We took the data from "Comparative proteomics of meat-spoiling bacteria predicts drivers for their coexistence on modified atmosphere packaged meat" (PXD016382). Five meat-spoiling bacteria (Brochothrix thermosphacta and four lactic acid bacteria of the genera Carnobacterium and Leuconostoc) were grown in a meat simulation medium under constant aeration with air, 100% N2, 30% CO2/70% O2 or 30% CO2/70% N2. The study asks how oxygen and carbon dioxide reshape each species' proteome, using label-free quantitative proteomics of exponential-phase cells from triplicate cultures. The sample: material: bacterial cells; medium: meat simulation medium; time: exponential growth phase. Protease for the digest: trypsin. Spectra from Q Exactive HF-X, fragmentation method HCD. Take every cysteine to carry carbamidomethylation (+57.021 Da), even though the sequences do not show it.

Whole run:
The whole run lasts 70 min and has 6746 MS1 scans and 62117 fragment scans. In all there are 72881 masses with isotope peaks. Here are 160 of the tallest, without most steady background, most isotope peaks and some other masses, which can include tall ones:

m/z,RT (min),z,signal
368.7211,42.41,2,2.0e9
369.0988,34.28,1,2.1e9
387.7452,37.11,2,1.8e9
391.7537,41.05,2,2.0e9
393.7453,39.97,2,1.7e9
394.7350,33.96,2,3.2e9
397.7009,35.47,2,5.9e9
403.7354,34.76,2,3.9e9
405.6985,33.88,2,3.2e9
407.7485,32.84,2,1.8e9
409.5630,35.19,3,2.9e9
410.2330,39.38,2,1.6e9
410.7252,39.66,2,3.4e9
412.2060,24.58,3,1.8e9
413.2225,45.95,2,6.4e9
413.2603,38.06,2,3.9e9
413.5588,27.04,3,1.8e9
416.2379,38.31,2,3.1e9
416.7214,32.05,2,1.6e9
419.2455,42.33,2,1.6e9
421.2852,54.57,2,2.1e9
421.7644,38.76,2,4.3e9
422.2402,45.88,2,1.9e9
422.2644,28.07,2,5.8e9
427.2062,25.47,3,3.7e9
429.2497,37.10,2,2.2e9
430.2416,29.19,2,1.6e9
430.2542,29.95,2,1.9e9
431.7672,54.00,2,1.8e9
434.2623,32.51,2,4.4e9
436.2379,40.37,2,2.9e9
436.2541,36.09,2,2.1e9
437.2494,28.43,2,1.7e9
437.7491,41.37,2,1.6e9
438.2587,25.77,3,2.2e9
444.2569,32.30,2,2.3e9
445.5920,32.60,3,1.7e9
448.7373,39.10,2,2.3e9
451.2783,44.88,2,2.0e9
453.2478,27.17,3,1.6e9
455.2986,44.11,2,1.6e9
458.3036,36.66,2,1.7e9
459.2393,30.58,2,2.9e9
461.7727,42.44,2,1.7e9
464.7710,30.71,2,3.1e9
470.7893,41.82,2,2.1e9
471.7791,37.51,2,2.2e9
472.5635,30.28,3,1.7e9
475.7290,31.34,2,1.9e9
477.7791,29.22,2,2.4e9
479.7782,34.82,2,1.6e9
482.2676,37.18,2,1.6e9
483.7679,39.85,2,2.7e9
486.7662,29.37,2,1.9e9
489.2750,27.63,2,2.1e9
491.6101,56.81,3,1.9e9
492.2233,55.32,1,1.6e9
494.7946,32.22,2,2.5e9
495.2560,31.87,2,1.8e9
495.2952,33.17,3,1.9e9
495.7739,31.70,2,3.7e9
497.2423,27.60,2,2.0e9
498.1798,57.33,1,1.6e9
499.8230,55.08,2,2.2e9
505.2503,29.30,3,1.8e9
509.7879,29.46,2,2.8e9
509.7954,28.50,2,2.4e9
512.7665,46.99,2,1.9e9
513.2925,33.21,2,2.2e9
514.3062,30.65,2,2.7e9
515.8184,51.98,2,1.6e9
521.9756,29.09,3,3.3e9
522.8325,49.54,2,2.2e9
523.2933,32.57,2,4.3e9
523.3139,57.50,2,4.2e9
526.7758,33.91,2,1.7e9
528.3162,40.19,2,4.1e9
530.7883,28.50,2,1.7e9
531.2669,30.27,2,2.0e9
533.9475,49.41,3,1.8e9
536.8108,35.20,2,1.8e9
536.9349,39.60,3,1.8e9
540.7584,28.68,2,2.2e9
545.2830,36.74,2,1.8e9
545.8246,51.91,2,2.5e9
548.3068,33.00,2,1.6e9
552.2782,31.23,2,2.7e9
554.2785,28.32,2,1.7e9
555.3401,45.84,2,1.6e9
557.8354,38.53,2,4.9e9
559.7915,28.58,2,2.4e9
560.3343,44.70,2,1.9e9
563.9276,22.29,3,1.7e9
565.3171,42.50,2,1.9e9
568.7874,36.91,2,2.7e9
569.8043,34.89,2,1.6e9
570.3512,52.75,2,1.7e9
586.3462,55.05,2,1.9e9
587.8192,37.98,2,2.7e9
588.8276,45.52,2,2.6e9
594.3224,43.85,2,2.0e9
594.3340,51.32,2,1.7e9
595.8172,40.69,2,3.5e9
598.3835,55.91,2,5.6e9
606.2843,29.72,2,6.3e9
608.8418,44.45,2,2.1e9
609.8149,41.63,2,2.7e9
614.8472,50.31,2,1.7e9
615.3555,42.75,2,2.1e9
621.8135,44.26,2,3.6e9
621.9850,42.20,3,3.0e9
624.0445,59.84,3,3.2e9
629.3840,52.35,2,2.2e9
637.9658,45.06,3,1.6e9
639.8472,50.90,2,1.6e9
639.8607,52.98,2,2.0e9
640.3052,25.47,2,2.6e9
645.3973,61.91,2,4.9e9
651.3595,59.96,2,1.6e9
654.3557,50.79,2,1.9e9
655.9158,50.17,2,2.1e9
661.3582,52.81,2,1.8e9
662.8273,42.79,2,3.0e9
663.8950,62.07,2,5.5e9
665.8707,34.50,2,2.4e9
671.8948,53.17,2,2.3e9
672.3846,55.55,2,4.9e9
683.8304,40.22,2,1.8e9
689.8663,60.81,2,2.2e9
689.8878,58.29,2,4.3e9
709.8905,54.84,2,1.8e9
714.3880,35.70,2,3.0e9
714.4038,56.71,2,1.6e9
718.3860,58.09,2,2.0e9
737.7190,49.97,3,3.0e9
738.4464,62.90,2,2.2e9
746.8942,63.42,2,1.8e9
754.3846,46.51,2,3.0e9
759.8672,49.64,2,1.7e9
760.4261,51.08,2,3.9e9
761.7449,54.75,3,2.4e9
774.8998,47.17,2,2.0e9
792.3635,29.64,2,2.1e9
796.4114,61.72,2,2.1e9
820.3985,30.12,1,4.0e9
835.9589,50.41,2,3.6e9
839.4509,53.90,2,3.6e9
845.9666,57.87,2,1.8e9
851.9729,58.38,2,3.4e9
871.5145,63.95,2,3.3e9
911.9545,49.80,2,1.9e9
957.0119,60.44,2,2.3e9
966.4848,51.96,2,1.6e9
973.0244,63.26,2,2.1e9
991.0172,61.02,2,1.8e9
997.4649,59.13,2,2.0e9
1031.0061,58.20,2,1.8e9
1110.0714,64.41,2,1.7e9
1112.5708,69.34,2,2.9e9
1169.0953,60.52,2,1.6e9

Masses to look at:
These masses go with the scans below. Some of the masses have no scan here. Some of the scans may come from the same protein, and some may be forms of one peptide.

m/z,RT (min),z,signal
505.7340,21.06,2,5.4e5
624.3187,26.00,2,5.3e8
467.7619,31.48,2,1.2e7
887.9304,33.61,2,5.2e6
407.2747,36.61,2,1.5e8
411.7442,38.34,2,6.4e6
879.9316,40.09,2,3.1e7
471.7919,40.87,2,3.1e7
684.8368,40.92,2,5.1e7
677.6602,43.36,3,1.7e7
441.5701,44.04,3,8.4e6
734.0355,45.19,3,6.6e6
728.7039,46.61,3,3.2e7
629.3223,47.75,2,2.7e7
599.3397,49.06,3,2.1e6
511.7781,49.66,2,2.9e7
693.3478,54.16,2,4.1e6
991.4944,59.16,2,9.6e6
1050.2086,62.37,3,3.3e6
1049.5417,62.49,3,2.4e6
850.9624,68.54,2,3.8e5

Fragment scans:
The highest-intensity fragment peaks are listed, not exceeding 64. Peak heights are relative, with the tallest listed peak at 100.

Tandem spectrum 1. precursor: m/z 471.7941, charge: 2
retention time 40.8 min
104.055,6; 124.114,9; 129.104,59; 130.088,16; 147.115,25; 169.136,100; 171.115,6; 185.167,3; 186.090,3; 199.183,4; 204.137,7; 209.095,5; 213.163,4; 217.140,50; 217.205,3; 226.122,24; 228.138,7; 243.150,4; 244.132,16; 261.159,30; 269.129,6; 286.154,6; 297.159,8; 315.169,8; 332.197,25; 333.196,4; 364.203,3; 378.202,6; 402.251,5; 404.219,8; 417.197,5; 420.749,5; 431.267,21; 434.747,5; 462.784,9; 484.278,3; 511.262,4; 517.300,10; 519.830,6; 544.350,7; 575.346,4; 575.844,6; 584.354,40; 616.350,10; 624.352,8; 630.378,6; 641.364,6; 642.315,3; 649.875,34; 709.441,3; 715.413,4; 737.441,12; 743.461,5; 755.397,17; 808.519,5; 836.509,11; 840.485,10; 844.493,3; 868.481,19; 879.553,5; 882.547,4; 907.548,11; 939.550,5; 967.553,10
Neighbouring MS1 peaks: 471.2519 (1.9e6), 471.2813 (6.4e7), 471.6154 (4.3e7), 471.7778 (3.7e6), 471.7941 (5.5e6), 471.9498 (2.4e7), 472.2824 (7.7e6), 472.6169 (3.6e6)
Peak assignments: 147.12 = y1+ +K | 204.14 = y2+ +G | 404.22 = y4+ +AE | 517.30 = y5+ +I | 630.38 = y6+ +L | 743.46 = y7+ +L | 129.10 = y1-H2O+ | 130.09 = y1-NH3+ | 315.17 = y3-H2O+ | 462.78 = precursor-H2O++
Best match: QALLIAEGK - highly likely
Source protein: MmcQ/YjbR family DNA-binding protein (CKN69_04065, A0A7Z8D024)

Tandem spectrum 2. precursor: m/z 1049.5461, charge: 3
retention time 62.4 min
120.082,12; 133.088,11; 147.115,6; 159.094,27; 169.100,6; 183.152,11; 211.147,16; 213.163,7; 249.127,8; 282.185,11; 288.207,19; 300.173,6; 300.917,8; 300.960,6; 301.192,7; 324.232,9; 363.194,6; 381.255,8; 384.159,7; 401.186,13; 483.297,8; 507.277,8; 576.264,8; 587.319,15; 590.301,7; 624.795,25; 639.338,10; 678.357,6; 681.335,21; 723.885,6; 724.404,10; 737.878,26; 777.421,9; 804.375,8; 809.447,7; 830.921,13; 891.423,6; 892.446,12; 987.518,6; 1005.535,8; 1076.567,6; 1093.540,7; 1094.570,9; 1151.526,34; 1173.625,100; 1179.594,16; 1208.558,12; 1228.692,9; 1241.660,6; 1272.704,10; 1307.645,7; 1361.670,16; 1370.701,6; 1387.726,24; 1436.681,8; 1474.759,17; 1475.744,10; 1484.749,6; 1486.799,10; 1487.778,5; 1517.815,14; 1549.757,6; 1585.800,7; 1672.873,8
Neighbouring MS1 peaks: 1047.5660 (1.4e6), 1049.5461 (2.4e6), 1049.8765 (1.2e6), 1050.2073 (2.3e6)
Peak assignments: 288.21 = y2+ +LR | 678.36 = y6+ | 777.42 = y7+ +V | 892.45 = y8+ +D | 1005.54 = y9+ +I | 1076.57 = y10+ +A | 1173.63 = y11+ +P | 587.32 = y11++ | 1272.70 = y12+ +V | 1387.73 = y13+ +D | 1486.80 = y14+ +V | 1672.87 = y15+ +W | 804.38 = b7+ | 1151.53 = b10+ +SPY | 576.26 = b10++ | 624.80 = b11++ +P | 1361.67 = b12+ +I | 681.34 = b12++ | 1474.76 = b13+ +I | 737.88 = b13++ | 830.92 = b14++ +W | 987.52 = y9-H2O+ | 1370.70 = y13-NH3+ | 169.10 = internal-PA | 183.15 = internal-PI-CO | 211.15 = internal-PI | 282.19 = internal-PAI | 300.17 = internal-IW | 324.23 = internal-PII | 381.26 = internal-VPAI | 401.19 = internal-WVD | 159.09 = immonium W
Best match: RPNYGTDSPYPIIWVDVPAIDVSSTDLR - almost certain
Source protein: Probable nicotinate-nucleotide adenylyltransferase (nadD, A0AAW8REH5)

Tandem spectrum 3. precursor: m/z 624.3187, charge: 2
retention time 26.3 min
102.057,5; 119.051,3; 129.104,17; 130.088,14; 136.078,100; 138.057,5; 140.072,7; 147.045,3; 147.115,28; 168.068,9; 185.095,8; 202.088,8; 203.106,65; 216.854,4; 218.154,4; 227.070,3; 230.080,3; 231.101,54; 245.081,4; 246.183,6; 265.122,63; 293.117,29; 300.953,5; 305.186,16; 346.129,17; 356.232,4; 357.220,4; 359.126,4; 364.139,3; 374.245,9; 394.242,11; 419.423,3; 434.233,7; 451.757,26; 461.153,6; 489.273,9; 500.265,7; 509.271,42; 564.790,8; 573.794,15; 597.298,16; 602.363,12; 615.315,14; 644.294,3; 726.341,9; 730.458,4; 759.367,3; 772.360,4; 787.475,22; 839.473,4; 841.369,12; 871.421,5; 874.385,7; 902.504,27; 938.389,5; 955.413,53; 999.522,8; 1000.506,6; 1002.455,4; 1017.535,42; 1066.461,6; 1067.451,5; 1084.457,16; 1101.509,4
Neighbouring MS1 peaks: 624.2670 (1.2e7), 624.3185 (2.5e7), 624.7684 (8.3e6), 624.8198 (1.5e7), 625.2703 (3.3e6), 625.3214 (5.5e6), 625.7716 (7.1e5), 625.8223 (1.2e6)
Peak assignments: none made
Best match: unidentified

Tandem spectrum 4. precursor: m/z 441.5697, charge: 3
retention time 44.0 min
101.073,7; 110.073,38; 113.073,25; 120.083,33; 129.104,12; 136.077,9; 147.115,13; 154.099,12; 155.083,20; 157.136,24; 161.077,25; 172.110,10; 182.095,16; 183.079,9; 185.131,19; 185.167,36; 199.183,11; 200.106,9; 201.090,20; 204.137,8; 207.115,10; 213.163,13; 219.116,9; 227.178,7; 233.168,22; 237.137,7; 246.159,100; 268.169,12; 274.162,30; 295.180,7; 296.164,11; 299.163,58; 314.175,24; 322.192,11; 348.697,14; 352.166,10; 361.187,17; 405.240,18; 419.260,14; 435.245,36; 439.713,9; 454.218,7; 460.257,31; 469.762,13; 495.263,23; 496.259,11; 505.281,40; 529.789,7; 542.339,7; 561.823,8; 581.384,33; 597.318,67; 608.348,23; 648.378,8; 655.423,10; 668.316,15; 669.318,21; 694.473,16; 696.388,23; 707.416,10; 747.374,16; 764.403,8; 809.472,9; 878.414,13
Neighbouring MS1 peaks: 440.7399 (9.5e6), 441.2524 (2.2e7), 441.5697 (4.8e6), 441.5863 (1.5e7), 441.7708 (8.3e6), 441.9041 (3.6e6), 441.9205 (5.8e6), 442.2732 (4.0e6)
Peak assignments: 147.12 = y1+ +K | 204.14 = y2+ +G | 747.37 = y7+ | 878.41 = y8+ +M | 439.71 = y8++ | 496.26 = y9++ +L | 129.10 = y1-H2O+ | 233.17 = a2+ | 120.08 = immonium F
Best match: LFALMGENKDGK - highly likely
Source protein: MmcQ/YjbR family DNA-binding protein (CKN69_04065, A0A7Z8D024)
Likely also present: QAIAELVHVDAR, 3+, precursor 441.25. Ions: 200.11 = b2+ | 246.16 = y2+ | 361.19 = y3+ | 460.26 = y4+ | 597.32 = y5+ | 696.39 = y6+ | 809.47 = y7+

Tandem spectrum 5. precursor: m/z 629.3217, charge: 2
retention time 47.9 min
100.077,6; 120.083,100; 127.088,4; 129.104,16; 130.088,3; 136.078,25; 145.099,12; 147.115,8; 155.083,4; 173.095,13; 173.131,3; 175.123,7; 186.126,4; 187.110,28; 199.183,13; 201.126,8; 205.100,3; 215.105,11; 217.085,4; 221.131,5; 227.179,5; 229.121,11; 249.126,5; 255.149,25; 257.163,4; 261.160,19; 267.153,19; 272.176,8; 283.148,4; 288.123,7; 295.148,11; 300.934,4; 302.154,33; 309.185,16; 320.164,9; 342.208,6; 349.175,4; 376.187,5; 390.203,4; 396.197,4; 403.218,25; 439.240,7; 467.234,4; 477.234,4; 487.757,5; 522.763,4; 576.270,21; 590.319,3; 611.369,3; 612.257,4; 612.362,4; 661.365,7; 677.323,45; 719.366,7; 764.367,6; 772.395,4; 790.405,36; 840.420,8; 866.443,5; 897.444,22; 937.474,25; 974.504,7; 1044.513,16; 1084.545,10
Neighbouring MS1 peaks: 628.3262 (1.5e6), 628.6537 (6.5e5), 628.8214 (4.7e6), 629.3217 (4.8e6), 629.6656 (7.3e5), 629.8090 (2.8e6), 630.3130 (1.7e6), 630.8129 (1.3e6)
Peak assignments: 147.12 = y1+ +K | 261.16 = y2+ +N | 390.20 = y3+ +E | 576.27 = y5+ +GE | 677.32 = y6+ +T | 790.41 = y7+ +L | 937.47 = y8+ +F | 1084.55 = y9+ +F | 173.10 = b2+ +AT | 320.16 = b3+ +F | 467.23 = b4+ +F | 129.10 = y1-H2O+ | 130.09 = y1-NH3+ | 772.40 = y7-H2O+ | 155.08 = b2-H2O+ | 302.15 = b3-H2O+ | 145.10 = a2+ | 439.24 = a4+ | 221.13 = internal-TF-CO | 249.13 = internal-TF | 267.15 = internal-FF-CO | 288.12 = internal-TGE | 295.15 = internal-FF | 396.20 = internal-TFF | 120.08 = immonium F
Best match: ATFFLTGEENK via the M+1 peak - almost certain
Source protein: Insulinase family protein (CKN69_12495, A0A5F0MDD5)

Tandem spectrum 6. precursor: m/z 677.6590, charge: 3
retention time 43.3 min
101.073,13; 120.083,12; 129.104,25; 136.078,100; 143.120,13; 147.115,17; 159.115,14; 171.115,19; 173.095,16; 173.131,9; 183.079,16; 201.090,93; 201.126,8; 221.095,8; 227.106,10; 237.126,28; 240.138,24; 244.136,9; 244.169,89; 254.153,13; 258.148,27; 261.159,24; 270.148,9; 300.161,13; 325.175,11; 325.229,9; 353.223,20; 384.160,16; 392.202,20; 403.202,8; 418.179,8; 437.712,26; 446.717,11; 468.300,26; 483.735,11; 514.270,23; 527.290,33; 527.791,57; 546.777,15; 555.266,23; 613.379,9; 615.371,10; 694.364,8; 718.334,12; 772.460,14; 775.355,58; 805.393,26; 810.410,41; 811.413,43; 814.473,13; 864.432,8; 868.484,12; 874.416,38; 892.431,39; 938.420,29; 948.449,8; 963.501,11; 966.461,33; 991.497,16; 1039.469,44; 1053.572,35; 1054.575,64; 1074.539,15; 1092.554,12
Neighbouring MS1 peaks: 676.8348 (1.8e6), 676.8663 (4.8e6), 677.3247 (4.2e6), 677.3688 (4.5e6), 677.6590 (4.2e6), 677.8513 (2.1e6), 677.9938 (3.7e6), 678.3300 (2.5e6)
Peak assignments: 147.12 = y1+ +K | 261.16 = y2+ +N | 392.20 = y3+ +M | 555.27 = y4+ +Y | 718.33 = y5+ +Y | 775.36 = y6+ +G | 938.42 = y7+ +Y | 1039.47 = y8+ +T | 514.27 = b4+ | 805.39 = b6+ +YQ | 403.20 = b6++ | 892.43 = b7+ +S | 446.72 = b7++ | 991.50 = b8+ +V | 1092.55 = b9+ +T | 546.78 = b9++ | 129.10 = y1-H2O+ | 244.14 = y2-NH3+ | 874.42 = b7-H2O+ | 437.71 = b7-H2O++ | 1074.54 = b9-H2O+ | 864.43 = a7+ | 963.50 = a8+ | 384.16 = internal-YGY | 101.07 = immonium Q | 136.08 = immonium Y
Best match: IREDYQSVTYGYYMNK via the M+1 peak - almost certain
Source protein: MmcQ/YjbR family DNA-binding protein (CKN69_04065, A0A7Z8D024)

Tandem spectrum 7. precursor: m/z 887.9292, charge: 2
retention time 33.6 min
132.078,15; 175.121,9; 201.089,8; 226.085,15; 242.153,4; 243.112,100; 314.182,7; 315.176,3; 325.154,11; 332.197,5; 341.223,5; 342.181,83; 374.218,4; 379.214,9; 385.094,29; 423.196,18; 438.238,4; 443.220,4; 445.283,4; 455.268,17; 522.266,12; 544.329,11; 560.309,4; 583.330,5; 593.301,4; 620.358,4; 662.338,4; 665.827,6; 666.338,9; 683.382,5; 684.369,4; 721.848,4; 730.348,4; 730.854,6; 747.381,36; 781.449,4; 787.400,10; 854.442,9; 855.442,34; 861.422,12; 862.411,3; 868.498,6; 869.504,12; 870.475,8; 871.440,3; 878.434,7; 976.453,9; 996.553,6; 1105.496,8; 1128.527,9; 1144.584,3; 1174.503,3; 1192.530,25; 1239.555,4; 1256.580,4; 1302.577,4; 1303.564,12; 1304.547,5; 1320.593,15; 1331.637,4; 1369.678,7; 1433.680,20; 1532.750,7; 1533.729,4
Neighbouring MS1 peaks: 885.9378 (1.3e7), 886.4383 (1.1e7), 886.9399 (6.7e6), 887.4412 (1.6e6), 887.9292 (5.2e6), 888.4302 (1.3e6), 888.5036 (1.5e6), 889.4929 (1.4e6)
Peak assignments: 423.20 = y3+ +M(+15.99)EK | 522.27 = y4+ +V | 593.30 = y5+ +A | 747.38 = y7+ +PG | 861.42 = y8+ +N | 976.45 = y9+ +D | 1105.50 = y10+ +E | 1192.53 = y11+ +S | 1320.59 = y12+ +Q | 1433.68 = y13+ +L | 1532.75 = y14+ +V | 243.11 = b2+ +NQ | 342.18 = b3+ +V | 455.27 = b4+ +L | 583.33 = b5+ +Q | 683.38 = y7-CH4SO+ | 730.35 = y7-NH3+ | 1128.53 = y11-CH4SO+ | 1302.58 = y12-H2O+ | 1303.56 = y12-NH3+ | 1369.68 = y13-CH4SO+ | 226.09 = b2-NH3+ | 325.15 = b3-NH3+ | 438.24 = b4-NH3+ | 242.15 = internal-LQ | 341.22 = internal-QVL
Best match: NQVLQSEDNPGAVM(+15.99)EK - almost certain
Source protein: Insulinase family protein (CKN69_12495, A0A5F0MDD5)

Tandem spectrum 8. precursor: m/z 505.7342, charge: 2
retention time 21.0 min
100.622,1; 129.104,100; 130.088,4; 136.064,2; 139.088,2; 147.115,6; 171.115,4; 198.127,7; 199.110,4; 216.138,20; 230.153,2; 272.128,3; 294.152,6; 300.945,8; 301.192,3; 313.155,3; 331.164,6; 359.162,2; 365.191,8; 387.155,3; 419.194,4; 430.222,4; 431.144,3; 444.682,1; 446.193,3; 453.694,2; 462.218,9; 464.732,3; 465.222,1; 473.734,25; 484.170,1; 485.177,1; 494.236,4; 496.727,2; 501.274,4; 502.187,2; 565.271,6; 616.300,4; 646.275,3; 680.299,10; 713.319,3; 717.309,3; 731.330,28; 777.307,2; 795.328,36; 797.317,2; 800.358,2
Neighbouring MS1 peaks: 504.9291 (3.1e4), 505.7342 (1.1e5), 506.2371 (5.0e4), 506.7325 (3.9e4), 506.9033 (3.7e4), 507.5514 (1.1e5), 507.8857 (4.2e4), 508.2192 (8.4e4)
Peak assignments: none made
Best match: no reliable match

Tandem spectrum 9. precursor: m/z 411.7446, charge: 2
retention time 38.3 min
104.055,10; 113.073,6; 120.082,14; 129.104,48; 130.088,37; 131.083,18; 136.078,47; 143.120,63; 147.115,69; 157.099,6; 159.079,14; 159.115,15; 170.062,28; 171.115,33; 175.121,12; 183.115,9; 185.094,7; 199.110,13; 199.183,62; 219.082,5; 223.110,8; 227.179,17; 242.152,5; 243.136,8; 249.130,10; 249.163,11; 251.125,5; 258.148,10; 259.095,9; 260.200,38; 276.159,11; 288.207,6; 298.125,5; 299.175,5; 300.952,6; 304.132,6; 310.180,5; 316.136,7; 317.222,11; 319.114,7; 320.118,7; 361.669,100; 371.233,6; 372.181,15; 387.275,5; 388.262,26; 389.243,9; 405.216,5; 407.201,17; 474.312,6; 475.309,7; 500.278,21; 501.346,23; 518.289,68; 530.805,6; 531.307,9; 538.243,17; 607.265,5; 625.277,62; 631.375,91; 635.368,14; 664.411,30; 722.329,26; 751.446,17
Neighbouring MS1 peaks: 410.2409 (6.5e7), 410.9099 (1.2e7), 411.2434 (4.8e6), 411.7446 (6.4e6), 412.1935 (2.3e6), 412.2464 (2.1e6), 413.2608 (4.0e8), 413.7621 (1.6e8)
Peak assignments: 147.12 = y1+ +K | 260.20 = y2+ +I | 317.22 = y3+ +G | 388.26 = y4+ +A | 501.35 = y5+ +I | 664.41 = y6+ +Y | 751.45 = y7+ +S | 159.08 = b2+ +AS | 129.10 = y1-H2O+ | 130.09 = y1-NH3+ | 371.23 = y4-NH3+ | 304.13 = b3-H2O+ | 131.08 = a2+ | 242.15 = internal-IAG | 405.22 = internal-YIAG | 136.08 = immonium Y
Best match: ASYIAGIK - almost certain
Source protein: Ribose ABC transporter permease (rbsC, A0AAW8RA05)

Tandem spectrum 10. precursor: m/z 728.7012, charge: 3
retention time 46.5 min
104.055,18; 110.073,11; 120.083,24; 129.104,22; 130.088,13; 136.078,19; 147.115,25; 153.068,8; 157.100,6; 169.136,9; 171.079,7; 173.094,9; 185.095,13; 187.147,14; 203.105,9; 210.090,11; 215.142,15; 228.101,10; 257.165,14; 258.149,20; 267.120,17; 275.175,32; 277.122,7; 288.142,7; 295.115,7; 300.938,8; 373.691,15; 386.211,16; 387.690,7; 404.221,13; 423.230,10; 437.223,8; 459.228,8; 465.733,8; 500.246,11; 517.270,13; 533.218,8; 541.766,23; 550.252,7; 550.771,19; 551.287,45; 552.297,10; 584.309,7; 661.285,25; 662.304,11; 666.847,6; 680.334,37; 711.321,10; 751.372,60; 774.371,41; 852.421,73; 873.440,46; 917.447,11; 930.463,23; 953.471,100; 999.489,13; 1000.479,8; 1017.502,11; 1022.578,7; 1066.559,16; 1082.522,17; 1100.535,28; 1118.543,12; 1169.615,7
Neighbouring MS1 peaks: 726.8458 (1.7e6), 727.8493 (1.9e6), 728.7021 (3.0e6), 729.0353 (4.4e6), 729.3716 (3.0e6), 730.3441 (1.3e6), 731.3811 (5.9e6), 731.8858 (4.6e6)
Peak assignments: 147.12 = y1+ +K | 275.18 = y2+ +Q | 404.22 = y3+ +E | 551.29 = y4+ +F | 680.33 = y5+ +E | 751.37 = y6+ +A | 852.42 = y7+ +T | 953.47 = y8+ +T | 1066.56 = y9+ +L | 584.31 = y10++ +T | 295.12 = b2+ +MY | 661.29 = b5+ +THQ | 774.37 = b6+ +L | 387.69 = b6++ | 873.44 = b7+ +V | 437.22 = b7++ | 930.46 = b8+ +G | 465.73 = b8++ | 1017.50 = b9+ +S | 1118.54 = b10+ +T | 666.85 = b12++ +LT | 129.10 = y1-H2O+ | 130.09 = y1-NH3+ | 257.17 = y2-H2O+ | 258.15 = y2-NH3+ | 386.21 = y3-H2O+ | 999.49 = b9-H2O+ | 1000.48 = b9-NH3+ | 500.25 = b9-H2O++ | 1100.54 = b10-H2O+ | 550.77 = b10-H2O++ | 267.12 = a2+ | 157.10 = internal-VG | 173.09 = internal-TA | 185.10 = internal-TT-H2O | 187.15 = internal-TL-CO | 203.11 = internal-TT | 215.14 = internal-TL | 277.12 = internal-EF | 104.06 = immonium M | 110.07 = immonium H | 120.08 = immonium F | 136.08 = immonium Y
Best match: MYTHQLVGSTLTTAEFEQK - almost certain
Source protein: Insulinase family protein (CKN69_12495, A0A5F0MDD5)

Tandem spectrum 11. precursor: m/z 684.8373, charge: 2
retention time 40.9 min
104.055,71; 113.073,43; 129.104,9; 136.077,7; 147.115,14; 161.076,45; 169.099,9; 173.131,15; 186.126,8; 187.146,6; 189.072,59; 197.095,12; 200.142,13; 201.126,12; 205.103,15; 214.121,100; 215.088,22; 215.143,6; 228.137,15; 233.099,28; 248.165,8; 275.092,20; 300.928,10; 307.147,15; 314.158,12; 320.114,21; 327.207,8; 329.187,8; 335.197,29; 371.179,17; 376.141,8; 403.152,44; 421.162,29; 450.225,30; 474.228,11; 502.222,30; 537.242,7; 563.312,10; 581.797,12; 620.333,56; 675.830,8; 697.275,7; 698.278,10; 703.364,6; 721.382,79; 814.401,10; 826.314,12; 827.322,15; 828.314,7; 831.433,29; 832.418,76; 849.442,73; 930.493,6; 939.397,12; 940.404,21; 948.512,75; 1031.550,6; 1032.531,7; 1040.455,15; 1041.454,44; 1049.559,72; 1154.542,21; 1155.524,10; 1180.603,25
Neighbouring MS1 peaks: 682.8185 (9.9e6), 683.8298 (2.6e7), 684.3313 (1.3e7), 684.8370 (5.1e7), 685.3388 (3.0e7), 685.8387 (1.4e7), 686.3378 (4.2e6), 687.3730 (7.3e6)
Peak assignments: 147.12 = y1+ +K | 248.17 = y2+ +T | 335.20 = y3+ +S | 450.23 = y4+ +D | 563.31 = y5+ +I | 620.33 = y6+ +G | 721.38 = y7+ +T | 849.44 = y8+ +Q | 948.51 = y9+ +V | 1049.56 = y10+ +T | 1180.60 = y11+ +M | 189.07 = b2+ +GM | 320.11 = b3+ +M | 421.16 = b4+ +T | 129.10 = y1-H2O+ | 831.43 = y8-H2O+ | 832.42 = y8-NH3+ | 930.49 = y9-H2O+ | 1031.55 = y10-H2O+ | 1032.53 = y10-NH3+ | 581.80 = y11-H2O++ | 403.15 = b4-H2O+ | 502.22 = b5-H2O+ | 161.08 = a2+ | 675.83 = precursor-H2O++ | 173.13 = internal-TV-CO | 200.14 = internal-VQ-CO | 201.13 = internal-TV | 205.10 = internal-MT-CO | 215.09 = internal-MT-H2O | 228.14 = internal-VQ | 233.10 = internal-MT | 329.19 = internal-TVQ | 104.06 = immonium M
Best match: GMMTVQTGIDSTK - almost certain
Source protein: Insulinase family protein (CKN69_12495, A0A5F0MDD5)
Likely also present: VNITLECTECK, 2+, precursor 683.83. Ions: 214.12 = b2+ | 307.15 = y2+ | 327.21 = b3+ | 537.24 = y4+ | 697.28 = y5+ | 826.31 = y6+ | 1040.46 = y8+

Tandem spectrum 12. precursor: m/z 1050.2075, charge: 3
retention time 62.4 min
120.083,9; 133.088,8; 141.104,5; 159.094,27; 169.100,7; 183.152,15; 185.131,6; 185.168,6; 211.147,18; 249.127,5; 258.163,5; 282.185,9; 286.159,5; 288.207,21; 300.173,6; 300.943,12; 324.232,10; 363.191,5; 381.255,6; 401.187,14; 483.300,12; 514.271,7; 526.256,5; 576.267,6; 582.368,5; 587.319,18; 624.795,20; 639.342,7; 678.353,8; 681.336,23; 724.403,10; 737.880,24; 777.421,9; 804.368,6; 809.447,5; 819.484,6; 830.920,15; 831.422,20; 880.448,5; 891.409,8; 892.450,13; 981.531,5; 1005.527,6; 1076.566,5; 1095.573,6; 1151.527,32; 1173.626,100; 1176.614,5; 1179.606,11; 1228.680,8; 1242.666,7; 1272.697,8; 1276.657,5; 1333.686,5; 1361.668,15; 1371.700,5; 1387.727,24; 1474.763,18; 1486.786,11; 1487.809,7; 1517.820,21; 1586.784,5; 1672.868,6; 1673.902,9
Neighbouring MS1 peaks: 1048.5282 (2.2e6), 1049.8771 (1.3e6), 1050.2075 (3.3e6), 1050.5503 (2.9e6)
Peak assignments: 288.21 = y2+ +LR | 678.35 = y6+ | 777.42 = y7+ +V | 892.45 = y8+ +D | 1005.53 = y9+ +I | 1076.57 = y10+ +A | 1173.63 = y11+ +P | 587.32 = y11++ | 1272.70 = y12+ +V | 1387.73 = y13+ +D | 1486.79 = y14+ +V | 1672.87 = y15+ +W | 804.37 = b7+ | 891.41 = b8+ +S | 1151.53 = b10+ +PY | 576.27 = b10++ | 624.80 = b11++ +P | 1361.67 = b12+ +I | 681.34 = b12++ | 1474.76 = b13+ +I | 737.88 = b13++ | 830.92 = b14++ +W | 880.45 = b15++ +V | 141.10 = internal-PA-CO | 169.10 = internal-PA | 183.15 = internal-PI-CO | 185.13 = internal-AI | 211.15 = internal-PI | 258.16 = internal-WV-CO | 282.19 = internal-PAI | 286.16 = internal-WV | 300.17 = internal-IW | 324.23 = internal-PII | 381.26 = internal-VPAI | 401.19 = internal-WVD | 514.27 = internal-IWVD | 159.09 = immonium W | 831.42 = b14++ isotope
Best match: RPNYGTDSPYPIIWVDVPAIDVSSTDLR via the M+2 peak - highly likely
Source protein: Probable nicotinate-nucleotide adenylyltransferase (nadD, A0AAW8REH5)

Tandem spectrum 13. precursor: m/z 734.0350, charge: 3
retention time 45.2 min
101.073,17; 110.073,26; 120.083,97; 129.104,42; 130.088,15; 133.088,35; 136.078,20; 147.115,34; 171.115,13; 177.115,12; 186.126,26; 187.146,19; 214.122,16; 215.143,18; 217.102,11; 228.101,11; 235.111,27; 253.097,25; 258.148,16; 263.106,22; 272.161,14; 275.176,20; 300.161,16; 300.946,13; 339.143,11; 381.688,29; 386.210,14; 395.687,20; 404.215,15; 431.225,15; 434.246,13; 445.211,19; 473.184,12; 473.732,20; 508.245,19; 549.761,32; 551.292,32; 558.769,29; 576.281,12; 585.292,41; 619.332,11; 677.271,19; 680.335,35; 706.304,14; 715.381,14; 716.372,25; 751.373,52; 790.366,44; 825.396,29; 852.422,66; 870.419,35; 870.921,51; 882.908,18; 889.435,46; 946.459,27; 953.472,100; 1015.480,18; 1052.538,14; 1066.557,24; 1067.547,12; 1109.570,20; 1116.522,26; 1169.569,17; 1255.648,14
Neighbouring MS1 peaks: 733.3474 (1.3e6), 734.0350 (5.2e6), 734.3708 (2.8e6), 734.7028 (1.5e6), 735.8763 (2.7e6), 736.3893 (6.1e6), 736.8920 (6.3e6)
Relative to scan 10, the neutral mass is about 16.00 Da heavier. Recurring here: scan 10's y1+, y2+, y4+, y5+, y6+, y7+, y8+ and y9+. Shifted by that mass, divided by the ion's charge: scan 10's b6+ to 790.37, b6++ to 395.69, b7+ to 889.44, b8+ to 946.46, b8++ to 473.73.
Peak assignments: 147.12 = y1+ +K | 275.18 = y2+ +Q | 551.29 = y4+ +FE | 680.34 = y5+ +E | 751.37 = y6+ +A | 852.42 = y7+ +T | 953.47 = y8+ +T | 1066.56 = y9+ +L | 339.14 = b5++ | 790.37 = b6+ +L | 395.69 = b6++ | 889.44 = b7+ +V | 946.46 = b8+ +G | 473.73 = b8++ | 129.10 = y1-H2O+ | 130.09 = y1-NH3+ | 258.15 = y2-NH3+ | 386.21 = y3-H2O+ | 1015.48 = b9-H2O+ | 508.25 = b9-H2O++ | 1116.52 = b10-H2O+ | 558.77 = b10-H2O++ | 187.15 = internal-TL-CO | 215.14 = internal-TL | 101.07 = immonium Q | 110.07 = immonium H | 120.08 = immonium F | 136.08 = immonium Y
Best match: M(+15.99)YTHQLVGSTLTTAEFEQK - almost certain
Source protein: Insulinase family protein (CKN69_12495, A0A5F0MDD5)

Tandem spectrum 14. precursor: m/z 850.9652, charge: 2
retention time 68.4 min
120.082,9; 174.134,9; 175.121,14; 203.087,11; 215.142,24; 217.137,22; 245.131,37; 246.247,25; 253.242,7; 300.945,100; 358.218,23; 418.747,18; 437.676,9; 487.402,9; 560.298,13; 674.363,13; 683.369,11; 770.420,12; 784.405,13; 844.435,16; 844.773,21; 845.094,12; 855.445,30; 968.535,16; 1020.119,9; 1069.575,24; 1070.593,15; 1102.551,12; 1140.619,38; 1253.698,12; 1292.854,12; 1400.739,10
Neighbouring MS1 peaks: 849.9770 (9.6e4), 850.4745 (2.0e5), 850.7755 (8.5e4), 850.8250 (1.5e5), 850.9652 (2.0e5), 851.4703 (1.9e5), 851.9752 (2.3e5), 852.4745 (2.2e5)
Peak assignments: 175.12 = y1+ +R | 683.37 = y5+ | 784.41 = y6+ +T | 855.45 = y7+ +A | 968.54 = y8+ +L | 1069.58 = y9+ +T | 1140.62 = y10+ +A | 1253.70 = y11+ +I | 1400.74 = y12+ +F | 203.09 = b2+ +MA | 560.30 = b5+ +PFI | 358.22 = internal-PFI | 120.08 = immonium F
Best match: MAPFIATLATMTIYR via the M+1 peak - more likely than not; alternatively MAPFIATLATM(+15.99)TIFR via the M+1 peak - less likely
Source protein: Ribose ABC transporter permease (rbsC, A0AAW8RA05), if the peptide is right

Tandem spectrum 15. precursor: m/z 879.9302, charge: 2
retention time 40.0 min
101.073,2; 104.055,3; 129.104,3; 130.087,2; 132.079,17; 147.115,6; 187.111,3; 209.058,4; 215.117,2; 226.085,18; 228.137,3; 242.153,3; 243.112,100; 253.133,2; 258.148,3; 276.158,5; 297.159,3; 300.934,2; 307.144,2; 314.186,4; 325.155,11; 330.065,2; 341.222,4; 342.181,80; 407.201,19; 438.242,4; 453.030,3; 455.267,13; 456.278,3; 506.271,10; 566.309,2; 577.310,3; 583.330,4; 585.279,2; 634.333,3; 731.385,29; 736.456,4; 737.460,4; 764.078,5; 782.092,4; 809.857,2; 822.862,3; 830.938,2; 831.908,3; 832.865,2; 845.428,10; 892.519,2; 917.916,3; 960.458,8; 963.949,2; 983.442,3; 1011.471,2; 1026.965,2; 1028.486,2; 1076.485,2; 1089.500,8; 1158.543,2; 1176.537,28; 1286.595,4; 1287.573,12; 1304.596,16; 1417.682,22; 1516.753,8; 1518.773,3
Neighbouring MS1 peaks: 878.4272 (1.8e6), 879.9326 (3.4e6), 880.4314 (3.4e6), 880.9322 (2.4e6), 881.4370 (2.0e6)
Against scan 7, this peptide measures about 16.00 Da lighter. Shared peaks include that scan's b2+, b3+, b4+ and b5+. Moved by the same mass: scan 7's y3+ to 407.20, y4+ to 506.27, y5+ to 577.31, y7+ to 731.39, y8+ to 845.43.
Peak assignments: 147.12 = y1+ +K | 276.16 = y2+ +E | 407.20 = y3+ +M | 506.27 = y4+ +V | 577.31 = y5+ +A | 634.33 = y6+ +G | 731.39 = y7+ +P | 845.43 = y8+ +N | 960.46 = y9+ +D | 1089.50 = y10+ +E | 1176.54 = y11+ +S | 1304.60 = y12+ +Q | 1417.68 = y13+ +L | 1516.75 = y14+ +V | 243.11 = b2+ +NQ | 342.18 = b3+ +V | 455.27 = b4+ +L | 583.33 = b5+ +Q | 1028.49 = b9+ | 129.10 = y1-H2O+ | 130.09 = y1-NH3+ | 258.15 = y2-H2O+ | 1286.60 = y12-H2O+ | 1287.57 = y12-NH3+ | 226.09 = b2-NH3+ | 325.16 = b3-NH3+ | 438.24 = b4-NH3+ | 215.12 = a2+ | 314.19 = a3+ | 228.14 = internal-QV | 242.15 = internal-LQ | 341.22 = internal-QVL | 585.28 = internal-PGAVME | 101.07 = immonium Q | 104.06 = immonium M
Best match: NQVLQSEDNPGAVMEK - almost certain
Source protein: Insulinase family protein (CKN69_12495, A0A5F0MDD5)

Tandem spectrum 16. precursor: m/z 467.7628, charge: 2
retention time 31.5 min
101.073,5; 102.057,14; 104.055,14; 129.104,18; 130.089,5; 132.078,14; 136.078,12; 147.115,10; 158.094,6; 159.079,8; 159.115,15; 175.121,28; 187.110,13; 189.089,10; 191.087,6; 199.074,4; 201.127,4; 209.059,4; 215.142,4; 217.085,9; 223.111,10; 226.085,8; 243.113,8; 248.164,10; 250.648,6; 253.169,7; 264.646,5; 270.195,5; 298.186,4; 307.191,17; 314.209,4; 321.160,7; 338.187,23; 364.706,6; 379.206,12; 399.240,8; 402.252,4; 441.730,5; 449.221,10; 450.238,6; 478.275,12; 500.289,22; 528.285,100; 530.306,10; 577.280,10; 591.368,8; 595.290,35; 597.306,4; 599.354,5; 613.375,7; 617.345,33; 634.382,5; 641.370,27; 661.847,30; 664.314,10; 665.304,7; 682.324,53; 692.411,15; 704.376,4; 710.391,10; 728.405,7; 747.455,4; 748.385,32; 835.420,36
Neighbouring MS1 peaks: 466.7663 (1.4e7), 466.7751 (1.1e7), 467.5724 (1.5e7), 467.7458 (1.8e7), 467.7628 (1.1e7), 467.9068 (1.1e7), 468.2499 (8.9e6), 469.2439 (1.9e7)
Peak assignments: 147.12 = y1+ +K | 248.16 = y2+ +T | 379.21 = y3+ +M | 478.28 = y4+ +V | 692.41 = y6+ +TI | 243.11 = b2+ +NQ | 129.10 = y1-H2O+ | 130.09 = y1-NH3+ | 226.09 = b2-NH3+ | 101.07 = immonium Q | 104.06 = immonium M
Best match: NQTIVMTK - highly likely
Source protein: Probable nicotinate-nucleotide adenylyltransferase (nadD, A0AAW8REH5)
Likely also present: VSMSQNLR, 2+, precursor 467.75. Ions: 175.12 = y1+ | 187.11 = b2+ | 402.25 = y3+ | 617.35 = y5+ | 748.39 = y6+ | 835.42 = y7+

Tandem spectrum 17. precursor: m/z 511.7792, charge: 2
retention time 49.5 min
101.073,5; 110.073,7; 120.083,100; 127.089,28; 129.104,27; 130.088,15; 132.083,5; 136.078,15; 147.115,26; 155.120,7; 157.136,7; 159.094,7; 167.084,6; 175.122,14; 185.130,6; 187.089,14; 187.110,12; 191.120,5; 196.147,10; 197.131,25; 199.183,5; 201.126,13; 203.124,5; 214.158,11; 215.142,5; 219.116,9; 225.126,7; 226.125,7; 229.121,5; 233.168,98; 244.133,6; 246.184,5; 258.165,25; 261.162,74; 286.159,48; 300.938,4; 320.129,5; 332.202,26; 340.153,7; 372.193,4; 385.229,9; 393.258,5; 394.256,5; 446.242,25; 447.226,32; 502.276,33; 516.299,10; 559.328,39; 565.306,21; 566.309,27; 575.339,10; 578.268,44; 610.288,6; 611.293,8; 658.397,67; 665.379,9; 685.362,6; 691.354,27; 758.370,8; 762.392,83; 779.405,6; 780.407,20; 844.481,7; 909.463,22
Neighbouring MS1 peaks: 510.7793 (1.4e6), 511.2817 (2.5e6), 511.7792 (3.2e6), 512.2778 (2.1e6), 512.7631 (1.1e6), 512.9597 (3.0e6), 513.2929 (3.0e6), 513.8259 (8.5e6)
Relative to scan 4, this peptide measures about 300.14 Da lighter. The peaks in common include scan 4's y1+. Shifted by that mass: that scan's y7+ to 447.23 (y4+ here), y8+ to 578.27 (y5+ here).
Peak assignments: 147.12 = y1+ +K | 447.23 = y4+ +GEN | 578.27 = y5+ +M | 691.35 = y6+ +L | 909.46 = y8+ +FA | 261.16 = b2+ +LF | 332.20 = b3+ +A | 762.39 = b7+ | 129.10 = y1-H2O+ | 130.09 = y1-NH3+ | 244.13 = y2-NH3+ | 372.19 = y3-H2O+ | 233.17 = a2+ | 157.14 = internal-AL-CO | 185.13 = internal-AL | 191.12 = internal-FA-CO | 219.12 = internal-FA | 120.08 = immonium F
Best match: LFALMGENK - almost certain
Source protein: MmcQ/YjbR family DNA-binding protein (CKN69_04065, A0A7Z8D024)

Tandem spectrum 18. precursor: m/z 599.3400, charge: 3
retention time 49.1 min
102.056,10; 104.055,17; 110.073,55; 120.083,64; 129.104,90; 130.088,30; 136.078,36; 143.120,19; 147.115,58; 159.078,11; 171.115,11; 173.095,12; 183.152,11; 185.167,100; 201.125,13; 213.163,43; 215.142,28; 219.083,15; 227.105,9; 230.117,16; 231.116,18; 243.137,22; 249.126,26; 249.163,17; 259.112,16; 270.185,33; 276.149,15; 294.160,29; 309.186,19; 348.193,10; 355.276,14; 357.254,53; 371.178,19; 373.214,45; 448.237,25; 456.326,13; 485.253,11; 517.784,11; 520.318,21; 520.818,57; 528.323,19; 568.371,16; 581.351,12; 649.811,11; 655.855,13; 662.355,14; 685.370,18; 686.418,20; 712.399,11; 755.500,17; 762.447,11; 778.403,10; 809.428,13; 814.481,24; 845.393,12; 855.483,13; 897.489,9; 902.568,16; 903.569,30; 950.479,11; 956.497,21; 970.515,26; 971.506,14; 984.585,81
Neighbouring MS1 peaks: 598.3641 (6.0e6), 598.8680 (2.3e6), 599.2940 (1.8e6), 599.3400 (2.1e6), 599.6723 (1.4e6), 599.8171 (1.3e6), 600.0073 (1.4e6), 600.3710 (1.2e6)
Peak assignments: 147.12 = y1+ +K | 373.21 = y3+ +PE | 762.45 = y6+ +YLI | 897.49 = b8+ | 517.78 = b9++ +H | 655.86 = b11++ +YL | 712.40 = b12++ +I | 129.10 = y1-H2O+ | 130.09 = y1-NH3+ | 102.06 = immonium E | 110.07 = immonium H | 136.08 = immonium Y
Best match: KLELGCPVHYLIPEK - highly likely
Source protein: Probable nicotinate-nucleotide adenylyltransferase (nadD, A0AAW8REH5)

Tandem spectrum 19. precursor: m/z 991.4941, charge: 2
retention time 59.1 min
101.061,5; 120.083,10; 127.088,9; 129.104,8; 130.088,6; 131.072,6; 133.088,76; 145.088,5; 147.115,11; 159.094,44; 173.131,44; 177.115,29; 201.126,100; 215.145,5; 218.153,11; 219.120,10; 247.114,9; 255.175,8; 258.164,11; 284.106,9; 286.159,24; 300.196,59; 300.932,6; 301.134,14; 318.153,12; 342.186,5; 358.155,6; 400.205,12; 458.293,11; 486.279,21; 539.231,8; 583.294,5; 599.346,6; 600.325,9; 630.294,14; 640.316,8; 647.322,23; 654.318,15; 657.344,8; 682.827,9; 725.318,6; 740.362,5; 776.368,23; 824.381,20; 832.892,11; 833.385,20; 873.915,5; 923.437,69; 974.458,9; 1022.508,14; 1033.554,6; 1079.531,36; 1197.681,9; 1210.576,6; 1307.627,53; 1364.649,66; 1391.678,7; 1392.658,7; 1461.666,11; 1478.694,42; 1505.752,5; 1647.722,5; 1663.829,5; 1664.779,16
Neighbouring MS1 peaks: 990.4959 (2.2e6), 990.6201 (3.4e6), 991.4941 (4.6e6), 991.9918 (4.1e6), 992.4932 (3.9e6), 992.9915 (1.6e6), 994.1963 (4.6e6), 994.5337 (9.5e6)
Peak assignments: none made
Best match: none found

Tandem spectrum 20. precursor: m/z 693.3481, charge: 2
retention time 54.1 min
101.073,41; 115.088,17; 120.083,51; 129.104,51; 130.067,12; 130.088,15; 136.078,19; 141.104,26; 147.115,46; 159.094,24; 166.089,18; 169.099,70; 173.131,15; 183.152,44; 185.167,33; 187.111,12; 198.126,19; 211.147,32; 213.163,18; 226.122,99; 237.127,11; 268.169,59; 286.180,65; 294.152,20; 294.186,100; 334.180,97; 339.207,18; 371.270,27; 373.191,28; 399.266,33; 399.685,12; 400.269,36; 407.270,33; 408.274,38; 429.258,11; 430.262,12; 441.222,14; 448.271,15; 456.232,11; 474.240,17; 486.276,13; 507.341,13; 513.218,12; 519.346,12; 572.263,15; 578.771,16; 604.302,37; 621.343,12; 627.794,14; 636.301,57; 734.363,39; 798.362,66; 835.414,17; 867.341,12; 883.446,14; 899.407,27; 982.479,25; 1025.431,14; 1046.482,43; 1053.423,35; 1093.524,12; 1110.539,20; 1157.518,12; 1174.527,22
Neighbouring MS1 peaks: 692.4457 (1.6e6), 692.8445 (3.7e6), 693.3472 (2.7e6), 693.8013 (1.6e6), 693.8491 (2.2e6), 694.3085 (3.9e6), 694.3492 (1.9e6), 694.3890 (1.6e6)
Peak assignments: none made
Best match: not identified

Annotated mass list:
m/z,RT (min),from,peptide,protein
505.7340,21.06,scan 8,unknown,-
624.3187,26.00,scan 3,unknown,-
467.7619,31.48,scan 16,NQTIVMTK,nadD
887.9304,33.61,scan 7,NQVLQSEDNPGAVM(+15.99)EK,Insulinase family protein (A0A5F0MDD5)
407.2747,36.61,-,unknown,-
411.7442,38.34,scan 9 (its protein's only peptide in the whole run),ASYIAGIK,rbsC (rests on one peptide)
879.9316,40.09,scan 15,NQVLQSEDNPGAVMEK,Insulinase family protein (A0A5F0MDD5)
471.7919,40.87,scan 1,QALLIAEGK,MmcQ/YjbR family DNA-binding protein (A0A7Z8D024)
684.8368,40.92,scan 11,GMMTVQTGIDSTK,Insulinase family protein (A0A5F0MDD5)
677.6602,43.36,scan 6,IREDYQSVTYGYYMNK via the M+1 peak,MmcQ/YjbR family DNA-binding protein (A0A7Z8D024)
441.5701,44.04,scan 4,LFALMGENKDGK,MmcQ/YjbR family DNA-binding protein (A0A7Z8D024)
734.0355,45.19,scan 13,M(+15.99)YTHQLVGSTLTTAEFEQK,Insulinase family protein (A0A5F0MDD5)
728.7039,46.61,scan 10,MYTHQLVGSTLTTAEFEQK,Insulinase family protein (A0A5F0MDD5)
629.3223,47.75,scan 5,ATFFLTGEENK via the M+1 peak,Insulinase family protein (A0A5F0MDD5)
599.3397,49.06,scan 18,KLELGCPVHYLIPEK,nadD
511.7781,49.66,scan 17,LFALMGENK,MmcQ/YjbR family DNA-binding protein (A0A7Z8D024)
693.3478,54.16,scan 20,unknown,-
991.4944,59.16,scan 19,unknown,-
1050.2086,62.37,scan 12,RPNYGTDSPYPIIWVDVPAIDVSSTDLR via the M+2 peak,nadD
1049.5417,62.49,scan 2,RPNYGTDSPYPIIWVDVPAIDVSSTDLR,nadD
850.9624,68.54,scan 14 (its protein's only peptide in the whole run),MAPFIATLATMTIYR via the M+1 peak (uncertain),"rbsC, if the peptide is right (rests on one peptide)"

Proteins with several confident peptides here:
- Scans 1, 4, 6 and 17: 4 peptides of MmcQ/YjbR family DNA-binding protein (CKN69_04065, A0A7Z8D024). These scans cover residues 7-15, 39-50 and 65-80 of its 128 residues.
- Scans 2, 12, 16 and 18: 3 peptides of Probable nicotinate-nucleotide adenylyltransferase (nadD, A0AAW8REH5). These scans cover residues 3-10, 150-177 and 179-193 of its 208 residues.
- Scans 5, 7, 10, 11, 13 and 15: 4 peptides of Insulinase family protein (CKN69_12495, A0A5F0MDD5). These scans cover residues 310-322, 356-390 and 410-420 of its 420 residues.